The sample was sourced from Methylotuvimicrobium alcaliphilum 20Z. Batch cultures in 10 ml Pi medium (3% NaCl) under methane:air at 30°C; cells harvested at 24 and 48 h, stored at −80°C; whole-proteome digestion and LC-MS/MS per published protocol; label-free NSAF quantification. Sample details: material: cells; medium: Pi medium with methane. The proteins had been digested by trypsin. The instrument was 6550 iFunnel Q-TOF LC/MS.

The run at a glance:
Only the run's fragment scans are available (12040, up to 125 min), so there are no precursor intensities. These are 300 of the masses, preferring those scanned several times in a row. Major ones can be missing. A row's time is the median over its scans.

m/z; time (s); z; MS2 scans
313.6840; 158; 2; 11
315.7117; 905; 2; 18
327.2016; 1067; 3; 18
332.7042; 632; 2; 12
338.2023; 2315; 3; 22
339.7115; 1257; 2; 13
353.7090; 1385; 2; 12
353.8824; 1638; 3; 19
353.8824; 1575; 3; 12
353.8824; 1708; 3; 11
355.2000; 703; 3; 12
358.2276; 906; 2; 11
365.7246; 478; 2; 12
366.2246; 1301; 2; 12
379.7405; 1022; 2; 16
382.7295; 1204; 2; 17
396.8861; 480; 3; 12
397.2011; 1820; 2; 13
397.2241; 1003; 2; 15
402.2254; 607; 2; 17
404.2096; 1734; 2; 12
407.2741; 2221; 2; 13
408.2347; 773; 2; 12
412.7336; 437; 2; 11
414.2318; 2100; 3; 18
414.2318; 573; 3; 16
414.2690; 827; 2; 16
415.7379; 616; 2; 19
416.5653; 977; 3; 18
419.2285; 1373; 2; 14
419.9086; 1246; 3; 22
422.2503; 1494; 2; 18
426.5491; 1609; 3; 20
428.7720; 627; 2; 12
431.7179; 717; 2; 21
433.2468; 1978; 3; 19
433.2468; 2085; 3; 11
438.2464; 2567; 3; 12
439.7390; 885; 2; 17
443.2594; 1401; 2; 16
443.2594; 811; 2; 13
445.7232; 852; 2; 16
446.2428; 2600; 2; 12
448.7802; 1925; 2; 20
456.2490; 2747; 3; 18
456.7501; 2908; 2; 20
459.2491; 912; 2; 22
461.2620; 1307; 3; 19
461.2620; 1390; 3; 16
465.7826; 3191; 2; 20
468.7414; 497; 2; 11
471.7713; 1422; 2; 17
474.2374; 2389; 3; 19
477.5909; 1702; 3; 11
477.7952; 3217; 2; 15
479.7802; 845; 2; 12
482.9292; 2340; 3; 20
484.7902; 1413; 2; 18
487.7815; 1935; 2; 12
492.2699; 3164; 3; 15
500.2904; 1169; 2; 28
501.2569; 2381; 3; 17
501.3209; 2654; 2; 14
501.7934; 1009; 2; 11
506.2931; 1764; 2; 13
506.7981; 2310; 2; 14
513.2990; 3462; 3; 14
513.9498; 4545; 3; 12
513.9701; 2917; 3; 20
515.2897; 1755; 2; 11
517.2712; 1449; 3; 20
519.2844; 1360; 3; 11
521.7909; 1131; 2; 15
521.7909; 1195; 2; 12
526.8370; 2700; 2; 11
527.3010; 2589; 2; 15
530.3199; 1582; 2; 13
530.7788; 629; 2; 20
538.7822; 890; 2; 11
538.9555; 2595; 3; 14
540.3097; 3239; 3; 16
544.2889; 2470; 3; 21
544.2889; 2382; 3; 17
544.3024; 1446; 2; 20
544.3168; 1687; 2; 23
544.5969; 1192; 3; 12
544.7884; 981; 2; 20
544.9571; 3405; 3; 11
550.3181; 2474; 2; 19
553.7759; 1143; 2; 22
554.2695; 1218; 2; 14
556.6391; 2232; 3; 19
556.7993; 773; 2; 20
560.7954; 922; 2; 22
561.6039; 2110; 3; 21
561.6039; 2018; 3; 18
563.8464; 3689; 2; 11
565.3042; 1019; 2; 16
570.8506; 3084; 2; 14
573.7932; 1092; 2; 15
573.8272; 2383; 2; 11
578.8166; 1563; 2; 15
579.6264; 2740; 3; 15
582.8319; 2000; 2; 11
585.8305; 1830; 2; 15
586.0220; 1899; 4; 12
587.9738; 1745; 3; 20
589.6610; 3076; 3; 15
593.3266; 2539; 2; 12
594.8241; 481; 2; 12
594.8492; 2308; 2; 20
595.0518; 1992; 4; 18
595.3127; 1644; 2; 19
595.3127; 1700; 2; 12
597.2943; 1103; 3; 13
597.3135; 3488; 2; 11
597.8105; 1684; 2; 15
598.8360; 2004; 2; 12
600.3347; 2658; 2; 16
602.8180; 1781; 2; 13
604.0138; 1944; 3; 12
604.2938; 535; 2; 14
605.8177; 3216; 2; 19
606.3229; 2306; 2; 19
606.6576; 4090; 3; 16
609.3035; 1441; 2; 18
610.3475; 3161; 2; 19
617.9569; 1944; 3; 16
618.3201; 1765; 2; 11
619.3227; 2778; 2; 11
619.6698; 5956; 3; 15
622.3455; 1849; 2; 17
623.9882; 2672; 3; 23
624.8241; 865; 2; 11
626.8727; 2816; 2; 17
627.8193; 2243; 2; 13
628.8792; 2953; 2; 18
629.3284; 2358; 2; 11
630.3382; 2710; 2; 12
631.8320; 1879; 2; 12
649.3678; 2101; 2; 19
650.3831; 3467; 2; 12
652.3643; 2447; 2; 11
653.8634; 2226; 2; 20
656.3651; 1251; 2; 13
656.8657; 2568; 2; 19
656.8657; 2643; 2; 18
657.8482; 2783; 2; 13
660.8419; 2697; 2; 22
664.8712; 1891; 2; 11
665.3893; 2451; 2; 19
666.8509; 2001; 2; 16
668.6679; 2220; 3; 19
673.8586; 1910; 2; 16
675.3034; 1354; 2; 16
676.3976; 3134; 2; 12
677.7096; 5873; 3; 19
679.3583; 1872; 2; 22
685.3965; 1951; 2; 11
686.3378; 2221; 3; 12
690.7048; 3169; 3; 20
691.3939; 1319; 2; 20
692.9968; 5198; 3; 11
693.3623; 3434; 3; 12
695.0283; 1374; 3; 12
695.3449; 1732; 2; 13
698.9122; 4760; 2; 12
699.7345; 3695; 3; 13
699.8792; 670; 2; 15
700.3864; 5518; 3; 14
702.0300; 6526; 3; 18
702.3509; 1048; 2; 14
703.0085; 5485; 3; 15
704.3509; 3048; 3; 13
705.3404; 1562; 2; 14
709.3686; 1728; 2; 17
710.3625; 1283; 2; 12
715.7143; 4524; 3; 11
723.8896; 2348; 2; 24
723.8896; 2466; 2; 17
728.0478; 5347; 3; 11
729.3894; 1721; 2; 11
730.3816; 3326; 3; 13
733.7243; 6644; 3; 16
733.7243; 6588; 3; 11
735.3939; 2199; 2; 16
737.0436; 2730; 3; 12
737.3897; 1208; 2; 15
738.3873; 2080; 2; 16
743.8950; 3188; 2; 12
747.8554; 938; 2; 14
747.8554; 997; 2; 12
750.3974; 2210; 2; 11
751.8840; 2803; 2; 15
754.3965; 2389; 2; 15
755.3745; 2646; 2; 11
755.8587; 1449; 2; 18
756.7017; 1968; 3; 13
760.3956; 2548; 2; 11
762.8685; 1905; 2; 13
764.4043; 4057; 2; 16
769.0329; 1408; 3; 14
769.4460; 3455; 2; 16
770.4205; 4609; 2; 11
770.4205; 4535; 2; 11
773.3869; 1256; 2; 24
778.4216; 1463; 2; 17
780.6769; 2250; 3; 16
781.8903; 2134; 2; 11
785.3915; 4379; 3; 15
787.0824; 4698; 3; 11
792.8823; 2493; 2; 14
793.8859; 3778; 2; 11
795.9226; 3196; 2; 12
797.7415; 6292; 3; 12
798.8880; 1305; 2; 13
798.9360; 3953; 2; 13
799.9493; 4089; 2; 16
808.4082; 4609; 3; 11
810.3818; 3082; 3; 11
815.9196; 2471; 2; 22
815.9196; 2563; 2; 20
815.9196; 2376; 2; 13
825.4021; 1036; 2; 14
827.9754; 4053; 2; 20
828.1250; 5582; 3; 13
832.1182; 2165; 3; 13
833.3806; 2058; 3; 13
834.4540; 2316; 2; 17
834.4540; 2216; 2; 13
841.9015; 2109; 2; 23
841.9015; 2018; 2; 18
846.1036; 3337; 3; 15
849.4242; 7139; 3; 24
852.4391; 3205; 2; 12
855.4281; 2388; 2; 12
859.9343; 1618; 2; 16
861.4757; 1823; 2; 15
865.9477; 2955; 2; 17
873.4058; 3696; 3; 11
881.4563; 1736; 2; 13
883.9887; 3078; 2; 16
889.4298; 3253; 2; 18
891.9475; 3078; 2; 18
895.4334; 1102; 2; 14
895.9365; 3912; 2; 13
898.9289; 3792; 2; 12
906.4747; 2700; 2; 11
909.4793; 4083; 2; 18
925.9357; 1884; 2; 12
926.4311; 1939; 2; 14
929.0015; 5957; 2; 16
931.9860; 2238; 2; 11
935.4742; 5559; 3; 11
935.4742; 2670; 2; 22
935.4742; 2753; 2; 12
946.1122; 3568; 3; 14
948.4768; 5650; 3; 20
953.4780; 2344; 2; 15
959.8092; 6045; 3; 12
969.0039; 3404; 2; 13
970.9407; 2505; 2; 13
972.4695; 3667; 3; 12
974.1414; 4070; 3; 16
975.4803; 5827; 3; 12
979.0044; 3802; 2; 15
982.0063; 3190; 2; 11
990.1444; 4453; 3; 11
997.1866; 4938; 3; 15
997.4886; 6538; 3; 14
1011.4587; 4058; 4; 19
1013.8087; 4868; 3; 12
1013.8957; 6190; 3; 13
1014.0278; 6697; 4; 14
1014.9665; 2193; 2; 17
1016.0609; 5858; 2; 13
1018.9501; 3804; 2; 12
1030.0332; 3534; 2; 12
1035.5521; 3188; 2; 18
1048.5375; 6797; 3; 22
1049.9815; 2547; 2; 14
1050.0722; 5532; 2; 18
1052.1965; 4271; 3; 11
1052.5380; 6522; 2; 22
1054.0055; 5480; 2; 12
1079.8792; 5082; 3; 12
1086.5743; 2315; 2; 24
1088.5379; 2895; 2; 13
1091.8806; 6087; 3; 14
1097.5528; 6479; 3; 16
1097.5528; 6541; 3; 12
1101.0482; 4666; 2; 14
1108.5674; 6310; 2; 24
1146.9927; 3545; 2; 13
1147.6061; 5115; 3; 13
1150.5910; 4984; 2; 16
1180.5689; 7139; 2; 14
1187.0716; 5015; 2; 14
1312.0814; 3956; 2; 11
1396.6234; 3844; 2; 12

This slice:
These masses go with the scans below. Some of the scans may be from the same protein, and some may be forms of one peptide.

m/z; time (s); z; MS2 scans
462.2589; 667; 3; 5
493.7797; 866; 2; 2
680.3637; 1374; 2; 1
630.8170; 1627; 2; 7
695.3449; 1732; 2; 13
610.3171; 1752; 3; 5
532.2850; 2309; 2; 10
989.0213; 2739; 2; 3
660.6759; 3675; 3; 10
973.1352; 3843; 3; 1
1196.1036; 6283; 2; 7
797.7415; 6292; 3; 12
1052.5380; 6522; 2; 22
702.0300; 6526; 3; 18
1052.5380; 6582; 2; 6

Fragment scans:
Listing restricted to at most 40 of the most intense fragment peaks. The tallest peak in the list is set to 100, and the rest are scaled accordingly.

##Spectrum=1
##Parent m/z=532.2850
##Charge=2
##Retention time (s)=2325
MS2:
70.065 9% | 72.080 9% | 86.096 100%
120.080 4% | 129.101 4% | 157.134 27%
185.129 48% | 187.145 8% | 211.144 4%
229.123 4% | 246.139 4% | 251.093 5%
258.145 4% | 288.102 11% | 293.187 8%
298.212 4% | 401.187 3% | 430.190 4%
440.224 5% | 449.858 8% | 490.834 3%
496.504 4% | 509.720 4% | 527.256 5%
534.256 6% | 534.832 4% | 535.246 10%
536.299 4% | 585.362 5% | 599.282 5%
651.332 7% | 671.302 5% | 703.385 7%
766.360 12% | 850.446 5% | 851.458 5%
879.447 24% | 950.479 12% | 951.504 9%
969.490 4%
Interpretation: IALDFDIEK
Certainty: secure, 99%
From: Cytochrome c1 (petC, G4T0P7)
Fragment ions: 86.096 = immonium L/I, 185.129 = b2, 157.134 = a2, 879.447 = y7, 766.360 = y6, 950.479 = y8, 651.332 = y5, 440.224 = y7^2, 298.212 = b3, 129.101 = y1-18, 120.080 = immonium F, 258.145 = y2-18

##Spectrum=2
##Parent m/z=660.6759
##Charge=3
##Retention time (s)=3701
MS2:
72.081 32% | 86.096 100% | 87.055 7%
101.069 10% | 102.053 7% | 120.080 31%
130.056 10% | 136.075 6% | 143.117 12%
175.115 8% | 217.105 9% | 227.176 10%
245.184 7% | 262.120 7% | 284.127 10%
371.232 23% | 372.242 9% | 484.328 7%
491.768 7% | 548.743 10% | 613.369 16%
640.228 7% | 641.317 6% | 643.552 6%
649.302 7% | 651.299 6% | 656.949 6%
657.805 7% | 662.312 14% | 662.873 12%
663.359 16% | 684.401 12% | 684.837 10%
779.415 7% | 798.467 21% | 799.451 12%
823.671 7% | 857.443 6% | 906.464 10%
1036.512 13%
Interpretation: GLEDHLLQEFNAEIPVR
Certainty: probable, 90%
From: Protein translocase subunit SecA (secA, G4SYC8)
Fragment ions: 86.096 = immonium L/I, 72.081 = immonium V, 120.080 = immonium F, 613.369 = y5, 684.401 = y6, 143.117 = a2, 101.069 = immonium Q, 227.176 = LL internal, 906.464 = b8, 484.328 = y4, 262.120 = FN internal, 87.055 = immonium N

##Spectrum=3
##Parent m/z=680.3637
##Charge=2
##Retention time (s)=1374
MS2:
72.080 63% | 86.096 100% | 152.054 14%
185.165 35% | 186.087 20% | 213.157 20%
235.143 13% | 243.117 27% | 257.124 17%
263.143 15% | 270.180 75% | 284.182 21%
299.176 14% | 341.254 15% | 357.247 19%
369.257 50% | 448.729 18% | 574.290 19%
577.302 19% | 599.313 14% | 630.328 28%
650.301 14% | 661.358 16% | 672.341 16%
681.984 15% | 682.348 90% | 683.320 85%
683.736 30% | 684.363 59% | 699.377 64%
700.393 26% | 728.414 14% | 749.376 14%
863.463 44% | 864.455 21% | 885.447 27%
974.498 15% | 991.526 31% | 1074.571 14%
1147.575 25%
Interpretation: no reliable match

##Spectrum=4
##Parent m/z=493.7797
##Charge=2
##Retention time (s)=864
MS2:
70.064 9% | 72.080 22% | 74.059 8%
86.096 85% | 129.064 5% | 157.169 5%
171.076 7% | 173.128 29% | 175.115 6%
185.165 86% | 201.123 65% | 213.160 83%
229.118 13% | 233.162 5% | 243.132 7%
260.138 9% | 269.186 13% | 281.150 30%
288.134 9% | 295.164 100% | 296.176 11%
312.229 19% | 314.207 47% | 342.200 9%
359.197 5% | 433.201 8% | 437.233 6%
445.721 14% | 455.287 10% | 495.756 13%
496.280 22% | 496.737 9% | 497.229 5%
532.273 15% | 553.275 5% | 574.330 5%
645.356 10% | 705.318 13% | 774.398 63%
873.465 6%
Interpretation: IVELVEER
Certainty: secure, 99%
From: Protein translocase subunit SecA (secA, G4SYC8)
Fragment ions: 185.165 = a2, 86.096 = immonium L/I, 213.160 = b2, 201.123 = VE-28 internal, 774.398 = y6, 314.207 = a3, 72.080 = immonium V, 532.273 = y4, 229.118 = VE internal, 455.287 = b4, 645.356 = y5, 342.200 = b3, 433.201 = y3, 243.132 = EL internal, 873.465 = y7, 437.233 = y7^2

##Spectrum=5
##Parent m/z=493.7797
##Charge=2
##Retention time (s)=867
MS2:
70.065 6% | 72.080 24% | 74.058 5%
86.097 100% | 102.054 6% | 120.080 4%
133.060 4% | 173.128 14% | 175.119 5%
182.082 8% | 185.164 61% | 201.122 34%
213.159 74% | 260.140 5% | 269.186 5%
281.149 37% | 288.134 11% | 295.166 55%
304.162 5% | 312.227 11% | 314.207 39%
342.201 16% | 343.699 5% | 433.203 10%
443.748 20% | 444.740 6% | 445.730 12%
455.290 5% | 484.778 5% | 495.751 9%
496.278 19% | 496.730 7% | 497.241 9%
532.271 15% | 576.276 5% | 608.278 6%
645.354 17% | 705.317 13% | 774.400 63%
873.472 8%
The same precursor as scan 4 and at about the same time. The peaks in common include scan 4's b2, b3, b4, y3, y4, y5, y6 and y7.
Interpretation: IVELVEER
Certainty: secure, 99%
From: Protein translocase subunit SecA (secA, G4SYC8)
Fragment ions: 86.097 = immonium L/I, 213.159 = b2, 774.400 = y6, 185.164 = a2, 314.207 = a3, 72.080 = immonium V, 645.354 = y5, 342.201 = b3, 532.271 = y4, 433.203 = y3, 873.472 = y7, 102.054 = immonium E, 455.290 = b4, 484.778 = parent-18^2, 304.162 = y2, 175.119 = y1

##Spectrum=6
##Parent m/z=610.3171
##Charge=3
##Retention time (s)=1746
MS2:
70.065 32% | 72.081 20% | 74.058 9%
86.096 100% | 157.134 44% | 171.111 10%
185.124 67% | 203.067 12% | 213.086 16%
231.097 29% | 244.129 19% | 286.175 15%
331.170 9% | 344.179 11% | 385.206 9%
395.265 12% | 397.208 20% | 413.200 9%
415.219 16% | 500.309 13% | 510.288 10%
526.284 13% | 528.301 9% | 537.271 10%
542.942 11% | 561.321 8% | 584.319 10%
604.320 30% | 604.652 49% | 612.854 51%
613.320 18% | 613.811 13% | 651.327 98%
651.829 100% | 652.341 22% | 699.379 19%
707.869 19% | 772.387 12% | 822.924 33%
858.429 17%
Interpretation: LATEIPGQLPEKDFDR
Certainty: probable, 90%
From: Cytochrome c1 (petC, G4T0P7)
Fragment ions: 86.096 = immonium L/I, 651.829 = y11^2+i, 651.327 = y11^2, 604.652 = parent-18^3+i, 157.134 = a2, 70.065 = immonium P, 604.320 = parent-18^3, 231.097 = TE internal, 397.208 = b4-18, 244.129 = KD internal, 707.869 = y12^2, 858.429 = y15^2, 213.086 = TE-18 internal, 415.219 = b4, 286.175 = b3, 500.309 = a5, 772.387 = y13^2, 344.179 = TEI internal, 510.288 = b5-18, 74.058 = immonium T, 528.301 = b5

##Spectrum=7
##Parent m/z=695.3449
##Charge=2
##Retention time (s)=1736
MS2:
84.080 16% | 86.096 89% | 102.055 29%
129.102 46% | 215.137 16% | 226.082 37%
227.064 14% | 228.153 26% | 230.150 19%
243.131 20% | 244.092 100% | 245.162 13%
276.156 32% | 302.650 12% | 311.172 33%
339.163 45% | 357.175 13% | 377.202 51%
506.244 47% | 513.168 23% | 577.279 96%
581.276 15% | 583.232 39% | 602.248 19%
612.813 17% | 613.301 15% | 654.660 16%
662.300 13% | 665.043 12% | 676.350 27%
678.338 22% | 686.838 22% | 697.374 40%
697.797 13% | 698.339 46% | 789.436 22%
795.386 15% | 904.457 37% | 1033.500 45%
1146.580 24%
Interpretation: ENLEDIVAETKE
Certainty: probable, 90%
From: Uncharacterized protein (MEALZ_0170, G4SV95)
Fragment ions: 244.092 = b2, 577.279 = y5, 86.096 = immonium L/I, 377.202 = y3, 506.244 = y4, 1033.500 = y9, 339.163 = b3-18, 583.232 = b5-18, 226.082 = b2-18, 904.457 = y8, 276.156 = y2, 102.055 = a1, 676.350 = y6, 1146.580 = y10, 789.436 = y7, 243.131 = LE internal, 230.150 = TK internal, 612.813 = b11-18^2, 215.137 = LE-28 internal, 84.080 = immonium K-17, 613.301 = b11-17^2, 795.386 = b7-18, 227.064 = b2-17, 357.175 = b3

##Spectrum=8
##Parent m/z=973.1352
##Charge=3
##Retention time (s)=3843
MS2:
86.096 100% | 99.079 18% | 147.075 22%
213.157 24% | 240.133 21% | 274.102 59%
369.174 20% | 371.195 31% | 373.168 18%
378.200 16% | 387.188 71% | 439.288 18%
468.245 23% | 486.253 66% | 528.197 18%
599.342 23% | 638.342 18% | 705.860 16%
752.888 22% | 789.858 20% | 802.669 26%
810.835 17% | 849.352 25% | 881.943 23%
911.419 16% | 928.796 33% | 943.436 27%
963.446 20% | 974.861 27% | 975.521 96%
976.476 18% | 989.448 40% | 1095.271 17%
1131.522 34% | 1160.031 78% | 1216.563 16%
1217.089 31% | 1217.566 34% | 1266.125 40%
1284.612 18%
Interpretation: GTDIVLGGNLDAELSALGEEASEEDREK
Certainty: probable, 90%
From: Protein translocase subunit SecA (secA, G4SYC8)
Fragment ions: 86.096 = immonium L/I, 1160.031 = y22^2, 387.188 = b4, 486.253 = b5, 274.102 = b3, 989.448 = y18^2, 1266.125 = y24^2, 1131.522 = y21^2, 371.195 = ALGE internal, 468.245 = b5-18, 599.342 = b6, 369.174 = b4-18, 963.446 = y8, 638.342 = b7-18, 1216.563 = y23^2

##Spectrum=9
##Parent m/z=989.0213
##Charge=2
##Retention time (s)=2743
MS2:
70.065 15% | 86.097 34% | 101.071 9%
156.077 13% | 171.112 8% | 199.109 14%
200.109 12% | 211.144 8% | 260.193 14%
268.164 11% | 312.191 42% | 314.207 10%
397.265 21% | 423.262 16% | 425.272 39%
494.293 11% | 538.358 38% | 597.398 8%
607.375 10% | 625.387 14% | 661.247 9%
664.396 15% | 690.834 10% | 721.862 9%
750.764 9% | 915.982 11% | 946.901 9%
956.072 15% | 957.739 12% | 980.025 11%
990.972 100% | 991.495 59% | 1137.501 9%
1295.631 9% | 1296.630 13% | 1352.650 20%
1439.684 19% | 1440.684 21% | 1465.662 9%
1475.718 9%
Interpretation: TPLIISGPTEESTDIYIK
Certainty: probable, 90%
From: Protein translocase subunit SecA (secA, G4SYC8)
Fragment ions: 312.191 = b3, 425.272 = b4, 538.358 = b5, 86.097 = immonium L/I, 1440.684 = y13+i, 1352.650 = y12, 1439.684 = y13, 423.262 = y3, 70.065 = immonium P, 664.396 = b7-18, 625.387 = b6, 199.109 = b2, 260.193 = y2, 1296.630 = y11+i, 980.025 = parent-18^2, 314.207 = IIS internal, 607.375 = b6-18, 1295.631 = y11, 211.144 = PL internal, 597.398 = a6, 171.112 = a2

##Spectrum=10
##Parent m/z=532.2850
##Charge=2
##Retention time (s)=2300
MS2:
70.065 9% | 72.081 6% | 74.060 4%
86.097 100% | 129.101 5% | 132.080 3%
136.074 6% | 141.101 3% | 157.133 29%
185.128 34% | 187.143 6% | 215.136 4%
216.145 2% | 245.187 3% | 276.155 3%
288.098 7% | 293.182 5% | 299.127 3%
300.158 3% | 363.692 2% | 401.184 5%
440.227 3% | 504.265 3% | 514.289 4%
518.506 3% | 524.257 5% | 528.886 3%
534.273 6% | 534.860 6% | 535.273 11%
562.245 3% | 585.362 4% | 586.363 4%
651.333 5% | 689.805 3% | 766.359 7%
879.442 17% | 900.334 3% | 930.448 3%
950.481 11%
Same precursor as scan 1 and at about the same time. Shared peaks include scan 1's b2, y5, y6, y7, y7^2 and y8.
Interpretation: IALDFDIEK
Certainty: secure, 99%
From: Cytochrome c1 (petC, G4T0P7)
Fragment ions: 86.097 = immonium L/I, 185.128 = b2, 157.133 = a2, 879.442 = y7, 950.481 = y8, 766.359 = y6, 651.333 = y5, 129.101 = y1-18, 504.265 = y4, 276.155 = y2, 440.227 = y7^2

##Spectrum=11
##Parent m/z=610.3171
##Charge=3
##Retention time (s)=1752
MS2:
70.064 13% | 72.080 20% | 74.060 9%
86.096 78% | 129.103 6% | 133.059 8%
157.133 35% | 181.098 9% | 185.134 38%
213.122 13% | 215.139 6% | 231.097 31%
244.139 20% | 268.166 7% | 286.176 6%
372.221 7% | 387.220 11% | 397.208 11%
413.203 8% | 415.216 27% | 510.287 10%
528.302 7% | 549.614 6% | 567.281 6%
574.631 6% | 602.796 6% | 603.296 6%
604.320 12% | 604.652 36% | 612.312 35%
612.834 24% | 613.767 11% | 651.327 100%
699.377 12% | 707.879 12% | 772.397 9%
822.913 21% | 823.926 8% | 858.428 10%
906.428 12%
The same precursor as scan 6 and at about the same time. Recurring here: scan 6's b3, b4, b5, y11^2, y12^2, y13^2 and y15^2.
Interpretation: LATEIPGQLPEKDFDR
Certainty: probable, 90%
From: Cytochrome c1 (petC, G4T0P7)
Fragment ions: 651.327 = y11^2, 86.096 = immonium L/I, 604.652 = parent-17^3, 157.133 = a2, 231.097 = TE internal, 415.216 = b4, 822.913 = y14^2, 70.064 = immonium P, 707.879 = y12^2, 604.320 = parent-18^3, 906.428 = y7, 387.220 = a4, 397.208 = b4-18, 858.428 = y15^2, 510.287 = b5-18, 74.060 = immonium T, 772.397 = y13^2, 528.302 = b5, 268.166 = b3-18, 603.296 = y10^2+i, 286.176 = b3, 602.796 = y10^2

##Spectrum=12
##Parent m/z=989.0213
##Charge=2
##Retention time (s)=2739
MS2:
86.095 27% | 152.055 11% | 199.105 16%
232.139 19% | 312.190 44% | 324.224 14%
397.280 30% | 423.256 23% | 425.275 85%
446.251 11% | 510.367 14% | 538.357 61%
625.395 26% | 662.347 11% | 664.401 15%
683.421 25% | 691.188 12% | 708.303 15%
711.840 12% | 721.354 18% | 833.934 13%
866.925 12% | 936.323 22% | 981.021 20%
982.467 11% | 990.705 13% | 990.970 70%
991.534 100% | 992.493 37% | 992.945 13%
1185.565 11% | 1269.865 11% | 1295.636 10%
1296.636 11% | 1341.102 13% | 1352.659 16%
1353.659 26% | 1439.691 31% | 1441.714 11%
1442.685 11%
The same precursor as scan 9 and at about the same time. The peaks in common include that scan's b3, b4, b5, b6, y3, y11, y12 and y13.
Interpretation: TPLIISGPTEESTDIYIK
Certainty: probable, 90%
From: Protein translocase subunit SecA (secA, G4SYC8)
Fragment ions: 991.534 = b10-18, 425.275 = b4, 538.357 = b5, 312.190 = b3, 1439.691 = y13, 397.280 = a4, 86.095 = immonium L/I, 1353.659 = y12+i, 625.395 = b6, 423.256 = y3, 1352.659 = y12, 199.105 = b2, 664.401 = b7-18, 510.367 = a5, 711.840 = y13-17^2, 1441.714 = b14, 1296.636 = y11+i, 1295.636 = y11

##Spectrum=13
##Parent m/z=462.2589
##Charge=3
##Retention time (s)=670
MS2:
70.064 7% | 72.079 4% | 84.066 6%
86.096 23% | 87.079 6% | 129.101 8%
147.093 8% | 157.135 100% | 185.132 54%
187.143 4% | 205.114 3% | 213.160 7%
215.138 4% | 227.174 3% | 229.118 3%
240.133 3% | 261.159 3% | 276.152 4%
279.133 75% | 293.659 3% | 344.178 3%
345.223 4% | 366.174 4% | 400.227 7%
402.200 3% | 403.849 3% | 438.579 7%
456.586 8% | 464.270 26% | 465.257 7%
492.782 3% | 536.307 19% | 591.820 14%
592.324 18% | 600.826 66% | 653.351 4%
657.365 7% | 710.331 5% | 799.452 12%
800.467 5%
Interpretation: none found

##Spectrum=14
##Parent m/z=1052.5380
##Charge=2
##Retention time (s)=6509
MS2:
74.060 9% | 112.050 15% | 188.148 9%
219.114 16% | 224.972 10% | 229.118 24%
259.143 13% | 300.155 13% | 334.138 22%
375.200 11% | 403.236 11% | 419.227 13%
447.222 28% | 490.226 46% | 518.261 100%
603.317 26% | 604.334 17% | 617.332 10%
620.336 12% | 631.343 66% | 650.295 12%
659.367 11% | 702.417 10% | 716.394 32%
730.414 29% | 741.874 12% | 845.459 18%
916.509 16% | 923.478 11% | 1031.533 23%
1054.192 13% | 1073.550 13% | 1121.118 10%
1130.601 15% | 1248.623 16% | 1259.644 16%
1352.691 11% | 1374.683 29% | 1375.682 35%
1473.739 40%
Interpretation: DLAFAIVDEVDSILIDEAR
Certainty: secure, 99%
From: Protein translocase subunit SecA (secA, G4SYC8)
Fragment ions: 518.261 = b5, 631.343 = b6, 490.226 = y4, 1473.739 = y13, 1375.682 = y12+i, 716.394 = y6, 1374.683 = y12, 730.414 = b7, 447.222 = b4, 603.317 = y5, 229.118 = b2, 1031.533 = y9, 916.509 = y8, 1259.644 = y11, 219.114 = AF internal, 1130.601 = y10, 1073.550 = b10, 300.155 = b3, 419.227 = a4, 403.236 = LAFA internal, 375.200 = y3, 702.417 = a7

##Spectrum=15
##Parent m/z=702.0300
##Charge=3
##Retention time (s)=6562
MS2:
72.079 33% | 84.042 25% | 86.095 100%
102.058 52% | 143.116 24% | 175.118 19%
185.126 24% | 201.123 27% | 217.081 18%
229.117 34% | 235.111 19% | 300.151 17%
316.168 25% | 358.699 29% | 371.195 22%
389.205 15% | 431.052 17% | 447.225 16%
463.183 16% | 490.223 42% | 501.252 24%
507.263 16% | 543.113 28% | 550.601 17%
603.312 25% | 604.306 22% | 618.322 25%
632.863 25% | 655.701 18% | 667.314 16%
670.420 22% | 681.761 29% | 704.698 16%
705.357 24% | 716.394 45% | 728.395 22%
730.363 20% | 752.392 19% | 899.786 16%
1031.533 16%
Same neutral mass as scan 14, in a different charge state. The peaks in common include scan 14's b2, b3, b4, y4, y5, y6 and y9.
Interpretation: DLAFAIVDEVDSILIDEAR
Certainty: probable, 90%
From: Protein translocase subunit SecA (secA, G4SYC8)
Fragment ions: 86.095 = immonium L/I, 716.394 = y6, 490.223 = y4, 229.117 = b2, 72.079 = immonium V, 358.699 = y6^2, 201.123 = a2, 603.312 = y5, 185.126 = LA internal, 175.118 = y1, 300.151 = b3, 1031.533 = y9, 507.263 = y9-18^2, 447.225 = b4

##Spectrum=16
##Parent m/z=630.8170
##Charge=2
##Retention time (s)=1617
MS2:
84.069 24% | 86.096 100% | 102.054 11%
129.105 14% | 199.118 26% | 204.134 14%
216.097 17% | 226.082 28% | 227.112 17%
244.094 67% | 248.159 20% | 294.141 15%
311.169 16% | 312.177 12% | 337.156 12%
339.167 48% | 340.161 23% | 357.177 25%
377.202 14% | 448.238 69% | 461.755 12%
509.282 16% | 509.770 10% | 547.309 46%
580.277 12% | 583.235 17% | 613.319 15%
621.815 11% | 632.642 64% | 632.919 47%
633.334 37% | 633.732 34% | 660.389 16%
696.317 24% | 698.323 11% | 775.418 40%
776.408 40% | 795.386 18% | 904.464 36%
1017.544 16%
Relative to scan 7, the neutral mass is about 129.06 Da lighter. Shared peaks include scan 7's b2 and b3. Moved by the same mass: that scan's y7 to 660.389 (y6 here), y8 to 775.418 (y7 here), y9 to 904.464 (y8 here), y10 to 1017.544 (y9 here).
Interpretation: ENLEDIVAETK
Certainty: secure, 99%
From: Uncharacterized protein (MEALZ_0170, G4SV95)
Fragment ions: 86.096 = immonium L/I, 448.238 = y4, 244.094 = b2, 339.167 = b3-18, 547.309 = y5, 775.418 = y7, 904.464 = y8, 226.082 = b2-18, 357.177 = b3, 696.317 = b6-18, 248.159 = y2, 795.386 = b7-18, 583.235 = b5-18, 216.097 = a2, 660.389 = y6, 509.282 = y9^2, 1017.544 = y9, 377.202 = y3, 102.054 = a1, 621.815 = parent-18^2

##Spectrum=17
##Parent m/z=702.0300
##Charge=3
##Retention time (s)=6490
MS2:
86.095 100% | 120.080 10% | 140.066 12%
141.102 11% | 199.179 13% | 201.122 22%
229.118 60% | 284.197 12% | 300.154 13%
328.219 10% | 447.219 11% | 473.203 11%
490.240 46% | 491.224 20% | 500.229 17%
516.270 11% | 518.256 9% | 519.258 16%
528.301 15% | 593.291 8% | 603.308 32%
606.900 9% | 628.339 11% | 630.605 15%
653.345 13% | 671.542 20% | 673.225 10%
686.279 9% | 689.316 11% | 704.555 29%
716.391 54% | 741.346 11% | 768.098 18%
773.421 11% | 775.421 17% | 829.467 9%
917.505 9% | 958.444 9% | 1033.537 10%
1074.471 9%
Same precursor as scan 15. Shared peaks include scan 15's b2, b3, b4, y5 and y6.
Interpretation: DLAFAIVDEVDSILIDEAR
Certainty: probable, 90%
From: Protein translocase subunit SecA (secA, G4SYC8)
Fragment ions: 86.095 = immonium L/I, 229.118 = b2, 716.391 = y6, 603.308 = y5, 201.122 = a2, 300.154 = b3, 284.197 = AIV internal, 516.270 = y9^2, 447.219 = b4, 473.203 = y4-17, 120.080 = immonium F, 829.467 = y7, 518.256 = b5

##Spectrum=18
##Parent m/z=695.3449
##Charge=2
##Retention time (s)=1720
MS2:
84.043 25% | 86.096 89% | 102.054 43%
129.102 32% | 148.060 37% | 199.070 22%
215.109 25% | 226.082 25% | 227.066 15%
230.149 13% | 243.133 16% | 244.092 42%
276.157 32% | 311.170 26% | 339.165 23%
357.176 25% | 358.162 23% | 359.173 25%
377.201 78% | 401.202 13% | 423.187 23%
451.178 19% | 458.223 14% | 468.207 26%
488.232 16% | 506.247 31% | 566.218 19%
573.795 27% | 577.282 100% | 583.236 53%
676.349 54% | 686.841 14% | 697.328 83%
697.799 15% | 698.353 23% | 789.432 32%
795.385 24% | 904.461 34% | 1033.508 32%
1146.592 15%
Same precursor as scan 7 and at about the same time. Recurring here: that scan's y3, y4, y5, y6, y7, y8, y9 and y10.
Interpretation: ENLEDIVAETKE
Certainty: probable, 90%
From: Uncharacterized protein (MEALZ_0170, G4SV95)
Fragment ions: 577.282 = y5, 86.096 = immonium L/I, 377.201 = y3, 676.349 = y6, 583.236 = b5-18, 102.054 = a1, 244.092 = b2, 148.060 = y1, 904.461 = y8, 276.157 = y2, 789.432 = y7, 1033.508 = y9, 506.247 = y4, 573.795 = y10^2, 468.207 = b4-18, 357.176 = b3, 84.043 = immonium E-18, 226.082 = b2-18, 795.385 = b7-18, 358.162 = LED internal, 339.165 = b3-18, 488.232 = y4-18, 243.133 = LE internal, 1146.592 = y10, 227.066 = b2-17, 401.202 = VAET internal, 230.149 = TK internal

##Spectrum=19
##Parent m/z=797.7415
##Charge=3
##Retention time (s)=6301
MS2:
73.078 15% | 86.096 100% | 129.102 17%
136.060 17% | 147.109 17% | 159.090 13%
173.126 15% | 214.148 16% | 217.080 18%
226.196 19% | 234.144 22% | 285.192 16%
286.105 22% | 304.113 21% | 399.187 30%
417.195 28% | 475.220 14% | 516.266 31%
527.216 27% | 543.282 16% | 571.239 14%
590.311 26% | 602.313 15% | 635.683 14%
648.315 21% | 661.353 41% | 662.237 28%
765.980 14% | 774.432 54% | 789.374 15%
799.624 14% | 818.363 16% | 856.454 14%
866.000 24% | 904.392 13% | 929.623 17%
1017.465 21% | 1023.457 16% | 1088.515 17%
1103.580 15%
Interpretation: DTSLVSDDAIASIESIIAQIDSK
Certainty: secure, 99%
From: Type VI secretion protein, EvpB/VC_A0108 family (MEALZ_1932, G4T2W5)
Fragment ions: 86.096 = immonium L/I, 774.432 = y7, 661.353 = y6, 516.266 = b5, 399.187 = b4-18, 417.195 = b4, 590.311 = y5, 234.144 = y2, 286.105 = b3-18, 304.113 = b3, 1017.465 = b10, 217.080 = b2, 1088.515 = b11, 129.102 = y1-18, 1103.580 = y10, 904.392 = b9

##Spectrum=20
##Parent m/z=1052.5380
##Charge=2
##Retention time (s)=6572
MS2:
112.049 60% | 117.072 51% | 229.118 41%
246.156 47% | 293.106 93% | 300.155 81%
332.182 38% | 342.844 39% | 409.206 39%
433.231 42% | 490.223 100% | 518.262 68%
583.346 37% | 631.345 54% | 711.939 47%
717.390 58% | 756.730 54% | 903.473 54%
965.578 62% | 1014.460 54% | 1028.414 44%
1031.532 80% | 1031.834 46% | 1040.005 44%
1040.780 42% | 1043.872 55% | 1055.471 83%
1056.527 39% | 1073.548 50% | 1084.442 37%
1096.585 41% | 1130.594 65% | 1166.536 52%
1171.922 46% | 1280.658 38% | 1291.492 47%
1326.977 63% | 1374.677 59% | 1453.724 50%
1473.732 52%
Same precursor as scan 14. Recurring here: scan 14's b5, b6, b10, y4, y9, y10, y12 and y13.
Interpretation: DLAFAIVDEVDSILIDEAR
Certainty: secure, 99%
From: Protein translocase subunit SecA (secA, G4SYC8)
Fragment ions: 490.223 = y4, 300.155 = b3, 1031.532 = y9, 518.262 = b5, 1130.594 = y10, 1374.677 = y12, 631.345 = b6, 1473.732 = y13, 1073.548 = b10, 246.156 = y2, 229.118 = b2

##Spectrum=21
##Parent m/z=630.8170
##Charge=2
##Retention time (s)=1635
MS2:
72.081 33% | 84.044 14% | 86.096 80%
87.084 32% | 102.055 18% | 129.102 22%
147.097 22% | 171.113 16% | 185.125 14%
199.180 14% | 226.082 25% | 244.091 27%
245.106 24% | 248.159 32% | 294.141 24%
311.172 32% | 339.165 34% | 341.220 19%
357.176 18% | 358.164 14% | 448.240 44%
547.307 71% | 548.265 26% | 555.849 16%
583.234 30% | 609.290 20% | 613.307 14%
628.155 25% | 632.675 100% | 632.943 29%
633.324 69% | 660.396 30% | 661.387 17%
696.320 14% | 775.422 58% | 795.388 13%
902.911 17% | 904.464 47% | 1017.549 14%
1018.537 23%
Same precursor as scan 16 and at about the same time. Recurring here: scan 16's b3, y2, y4, y5, y6, y7, y8 and y9.
Interpretation: ENLEDIVAETK
Certainty: secure, 99%
From: Uncharacterized protein (MEALZ_0170, G4SV95)
Fragment ions: 86.096 = immonium L/I, 547.307 = y5, 775.422 = y7, 904.464 = y8, 448.240 = y4, 339.165 = b3-18, 72.081 = immonium V, 248.159 = y2, 660.396 = y6, 583.234 = b5-18, 244.091 = b2, 226.082 = b2-18, 129.102 = y1-18, 357.176 = b3, 102.055 = a1, 171.113 = VA internal, 696.320 = b6-18, 1017.549 = y9, 84.044 = immonium E-18, 795.388 = b7-18

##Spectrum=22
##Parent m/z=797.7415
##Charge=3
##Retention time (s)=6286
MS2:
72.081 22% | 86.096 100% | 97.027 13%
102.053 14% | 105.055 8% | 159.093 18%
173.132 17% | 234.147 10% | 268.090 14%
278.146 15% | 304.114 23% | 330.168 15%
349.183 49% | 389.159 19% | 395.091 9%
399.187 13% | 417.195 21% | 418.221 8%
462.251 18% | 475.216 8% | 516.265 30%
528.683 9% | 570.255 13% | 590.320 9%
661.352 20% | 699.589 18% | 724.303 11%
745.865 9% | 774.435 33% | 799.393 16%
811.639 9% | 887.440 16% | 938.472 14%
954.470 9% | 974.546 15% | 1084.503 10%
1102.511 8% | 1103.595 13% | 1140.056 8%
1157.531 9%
Same precursor as scan 19 and at about the same time. Recurring here: scan 19's b3, b4, b5, y2, y5, y6, y7 and y10.
Interpretation: DTSLVSDDAIASIESIIAQIDSK
Certainty: probable, 90%
From: Type VI secretion protein, EvpB/VC_A0108 family (MEALZ_1932, G4T2W5)
Fragment ions: 86.096 = immonium L/I, 774.435 = y7, 516.265 = b5, 304.114 = b3, 72.081 = immonium V, 417.195 = b4, 661.352 = y6, 462.251 = y4, 974.546 = y9, 330.168 = SIE internal, 102.053 = immonium E, 938.472 = y18^2, 1103.595 = y10, 399.187 = b4-18, 234.147 = y2, 1157.531 = b12-18, 590.320 = y5

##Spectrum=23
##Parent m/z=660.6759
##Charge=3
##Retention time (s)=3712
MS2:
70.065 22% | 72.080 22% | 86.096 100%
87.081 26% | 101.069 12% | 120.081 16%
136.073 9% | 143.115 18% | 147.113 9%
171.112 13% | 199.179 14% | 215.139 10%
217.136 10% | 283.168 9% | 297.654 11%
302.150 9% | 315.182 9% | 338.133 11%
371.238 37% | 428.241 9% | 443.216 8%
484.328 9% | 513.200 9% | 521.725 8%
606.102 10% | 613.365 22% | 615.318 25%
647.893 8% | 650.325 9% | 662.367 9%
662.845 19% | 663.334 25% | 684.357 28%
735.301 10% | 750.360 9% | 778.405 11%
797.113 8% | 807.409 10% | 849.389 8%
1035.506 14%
Interpretation: GLEDHLLQEFNAEIPVR
Certainty: probable, 90%
From: Protein translocase subunit SecA (secA, G4SYC8)
Fragment ions: 86.096 = immonium L/I, 371.238 = y3, 70.065 = immonium P, 613.365 = y5, 72.080 = immonium V, 143.115 = a2, 120.081 = immonium F, 1035.506 = b9, 171.112 = b2, 101.069 = immonium Q, 778.405 = b7

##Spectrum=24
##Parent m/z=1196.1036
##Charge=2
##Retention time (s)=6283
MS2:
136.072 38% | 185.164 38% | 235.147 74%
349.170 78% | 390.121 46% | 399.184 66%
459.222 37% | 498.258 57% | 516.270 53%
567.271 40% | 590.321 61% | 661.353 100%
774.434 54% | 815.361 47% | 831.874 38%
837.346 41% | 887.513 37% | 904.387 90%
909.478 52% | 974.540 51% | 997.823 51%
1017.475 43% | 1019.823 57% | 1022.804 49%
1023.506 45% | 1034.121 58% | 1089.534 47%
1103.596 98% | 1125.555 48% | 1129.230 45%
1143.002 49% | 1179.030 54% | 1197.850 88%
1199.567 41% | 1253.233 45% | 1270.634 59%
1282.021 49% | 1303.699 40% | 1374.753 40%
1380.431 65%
The same neutral mass as scan 19, in a different charge state and at about the same time. Shared peaks include scan 19's b5, b9, b10, y5, y6, y7 and y10.
Interpretation: DTSLVSDDAIASIESIIAQIDSK
Certainty: secure, 99%
From: Type VI secretion protein, EvpB/VC_A0108 family (MEALZ_1932, G4T2W5)
Fragment ions: 661.353 = y6, 1103.596 = y10, 904.387 = b9, 349.170 = y3, 399.184 = b4-18, 590.321 = y5, 1270.634 = b13-18, 498.258 = b5-18, 774.434 = y7, 516.270 = b5, 974.540 = y9, 1017.475 = b10, 1374.753 = y13, 1303.699 = y12, 887.513 = y8

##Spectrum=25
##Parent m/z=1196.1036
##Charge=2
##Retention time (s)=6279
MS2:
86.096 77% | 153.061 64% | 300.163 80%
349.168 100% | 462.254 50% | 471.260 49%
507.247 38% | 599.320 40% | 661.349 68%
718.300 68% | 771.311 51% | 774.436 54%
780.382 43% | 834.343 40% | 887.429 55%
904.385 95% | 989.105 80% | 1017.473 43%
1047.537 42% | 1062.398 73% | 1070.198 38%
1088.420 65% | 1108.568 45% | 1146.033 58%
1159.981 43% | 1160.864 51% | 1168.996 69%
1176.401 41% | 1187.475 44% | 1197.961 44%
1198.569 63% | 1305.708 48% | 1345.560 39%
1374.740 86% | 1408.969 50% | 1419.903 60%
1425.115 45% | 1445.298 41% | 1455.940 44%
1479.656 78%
Same precursor as scan 24 and at about the same time. Shared peaks include that scan's b9, b10, y3, y6, y7 and y13.
Interpretation: DTSLVSDDAIASIESIIAQIDSK
Certainty: probable, 90%
From: Type VI secretion protein, EvpB/VC_A0108 family (MEALZ_1932, G4T2W5)
Fragment ions: 349.168 = y3, 904.385 = b9, 1374.740 = y13, 86.096 = immonium L/I, 661.349 = y6, 774.436 = y7, 462.254 = y4, 1017.473 = b10

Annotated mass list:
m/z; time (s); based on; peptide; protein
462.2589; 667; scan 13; unknown; -
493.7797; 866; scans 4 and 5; IVELVEER; secA
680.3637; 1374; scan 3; unknown; -
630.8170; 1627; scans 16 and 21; ENLEDIVAETK; Uncharacterized protein (G4SV95)
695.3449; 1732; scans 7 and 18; ENLEDIVAETKE; Uncharacterized protein (G4SV95)
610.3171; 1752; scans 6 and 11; LATEIPGQLPEKDFDR; petC
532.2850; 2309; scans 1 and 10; IALDFDIEK; petC
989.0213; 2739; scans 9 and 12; TPLIISGPTEESTDIYIK; secA
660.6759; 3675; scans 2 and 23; GLEDHLLQEFNAEIPVR; secA
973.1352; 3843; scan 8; GTDIVLGGNLDAELSALGEEASEEDREK; secA
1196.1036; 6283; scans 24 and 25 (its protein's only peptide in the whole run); DTSLVSDDAIASIESIIAQIDSK; Type VI secretion protein, EvpB/VC_A0108 family (G4T2W5) (rests on one peptide)
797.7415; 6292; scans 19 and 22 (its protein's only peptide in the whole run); DTSLVSDDAIASIESIIAQIDSK; Type VI secretion protein, EvpB/VC_A0108 family (G4T2W5) (rests on one peptide)
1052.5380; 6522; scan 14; DLAFAIVDEVDSILIDEAR; secA
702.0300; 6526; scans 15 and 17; DLAFAIVDEVDSILIDEAR; secA
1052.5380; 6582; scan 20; DLAFAIVDEVDSILIDEAR; secA

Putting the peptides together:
- Scans 1, 6, 10 and 11: 2 peptides of Cytochrome c1 (petC, G4T0P7). These scans cover residues 63-71 and 175-190 of its 240 residues.
- Scans 2, 4, 5, 8, 9, 12, 14, 15, 17, 20 and 23: 5 peptides of Protein translocase subunit SecA (secA, G4SYC8). These scans cover residues 202-238, 505-532, 701-717 and 735-742 of its 906 residues.
- Scans 7, 16, 18 and 21: 2 peptides of Uncharacterized protein (MEALZ_0170, G4SV95). These scans cover residues 85-96 of its 96 residues.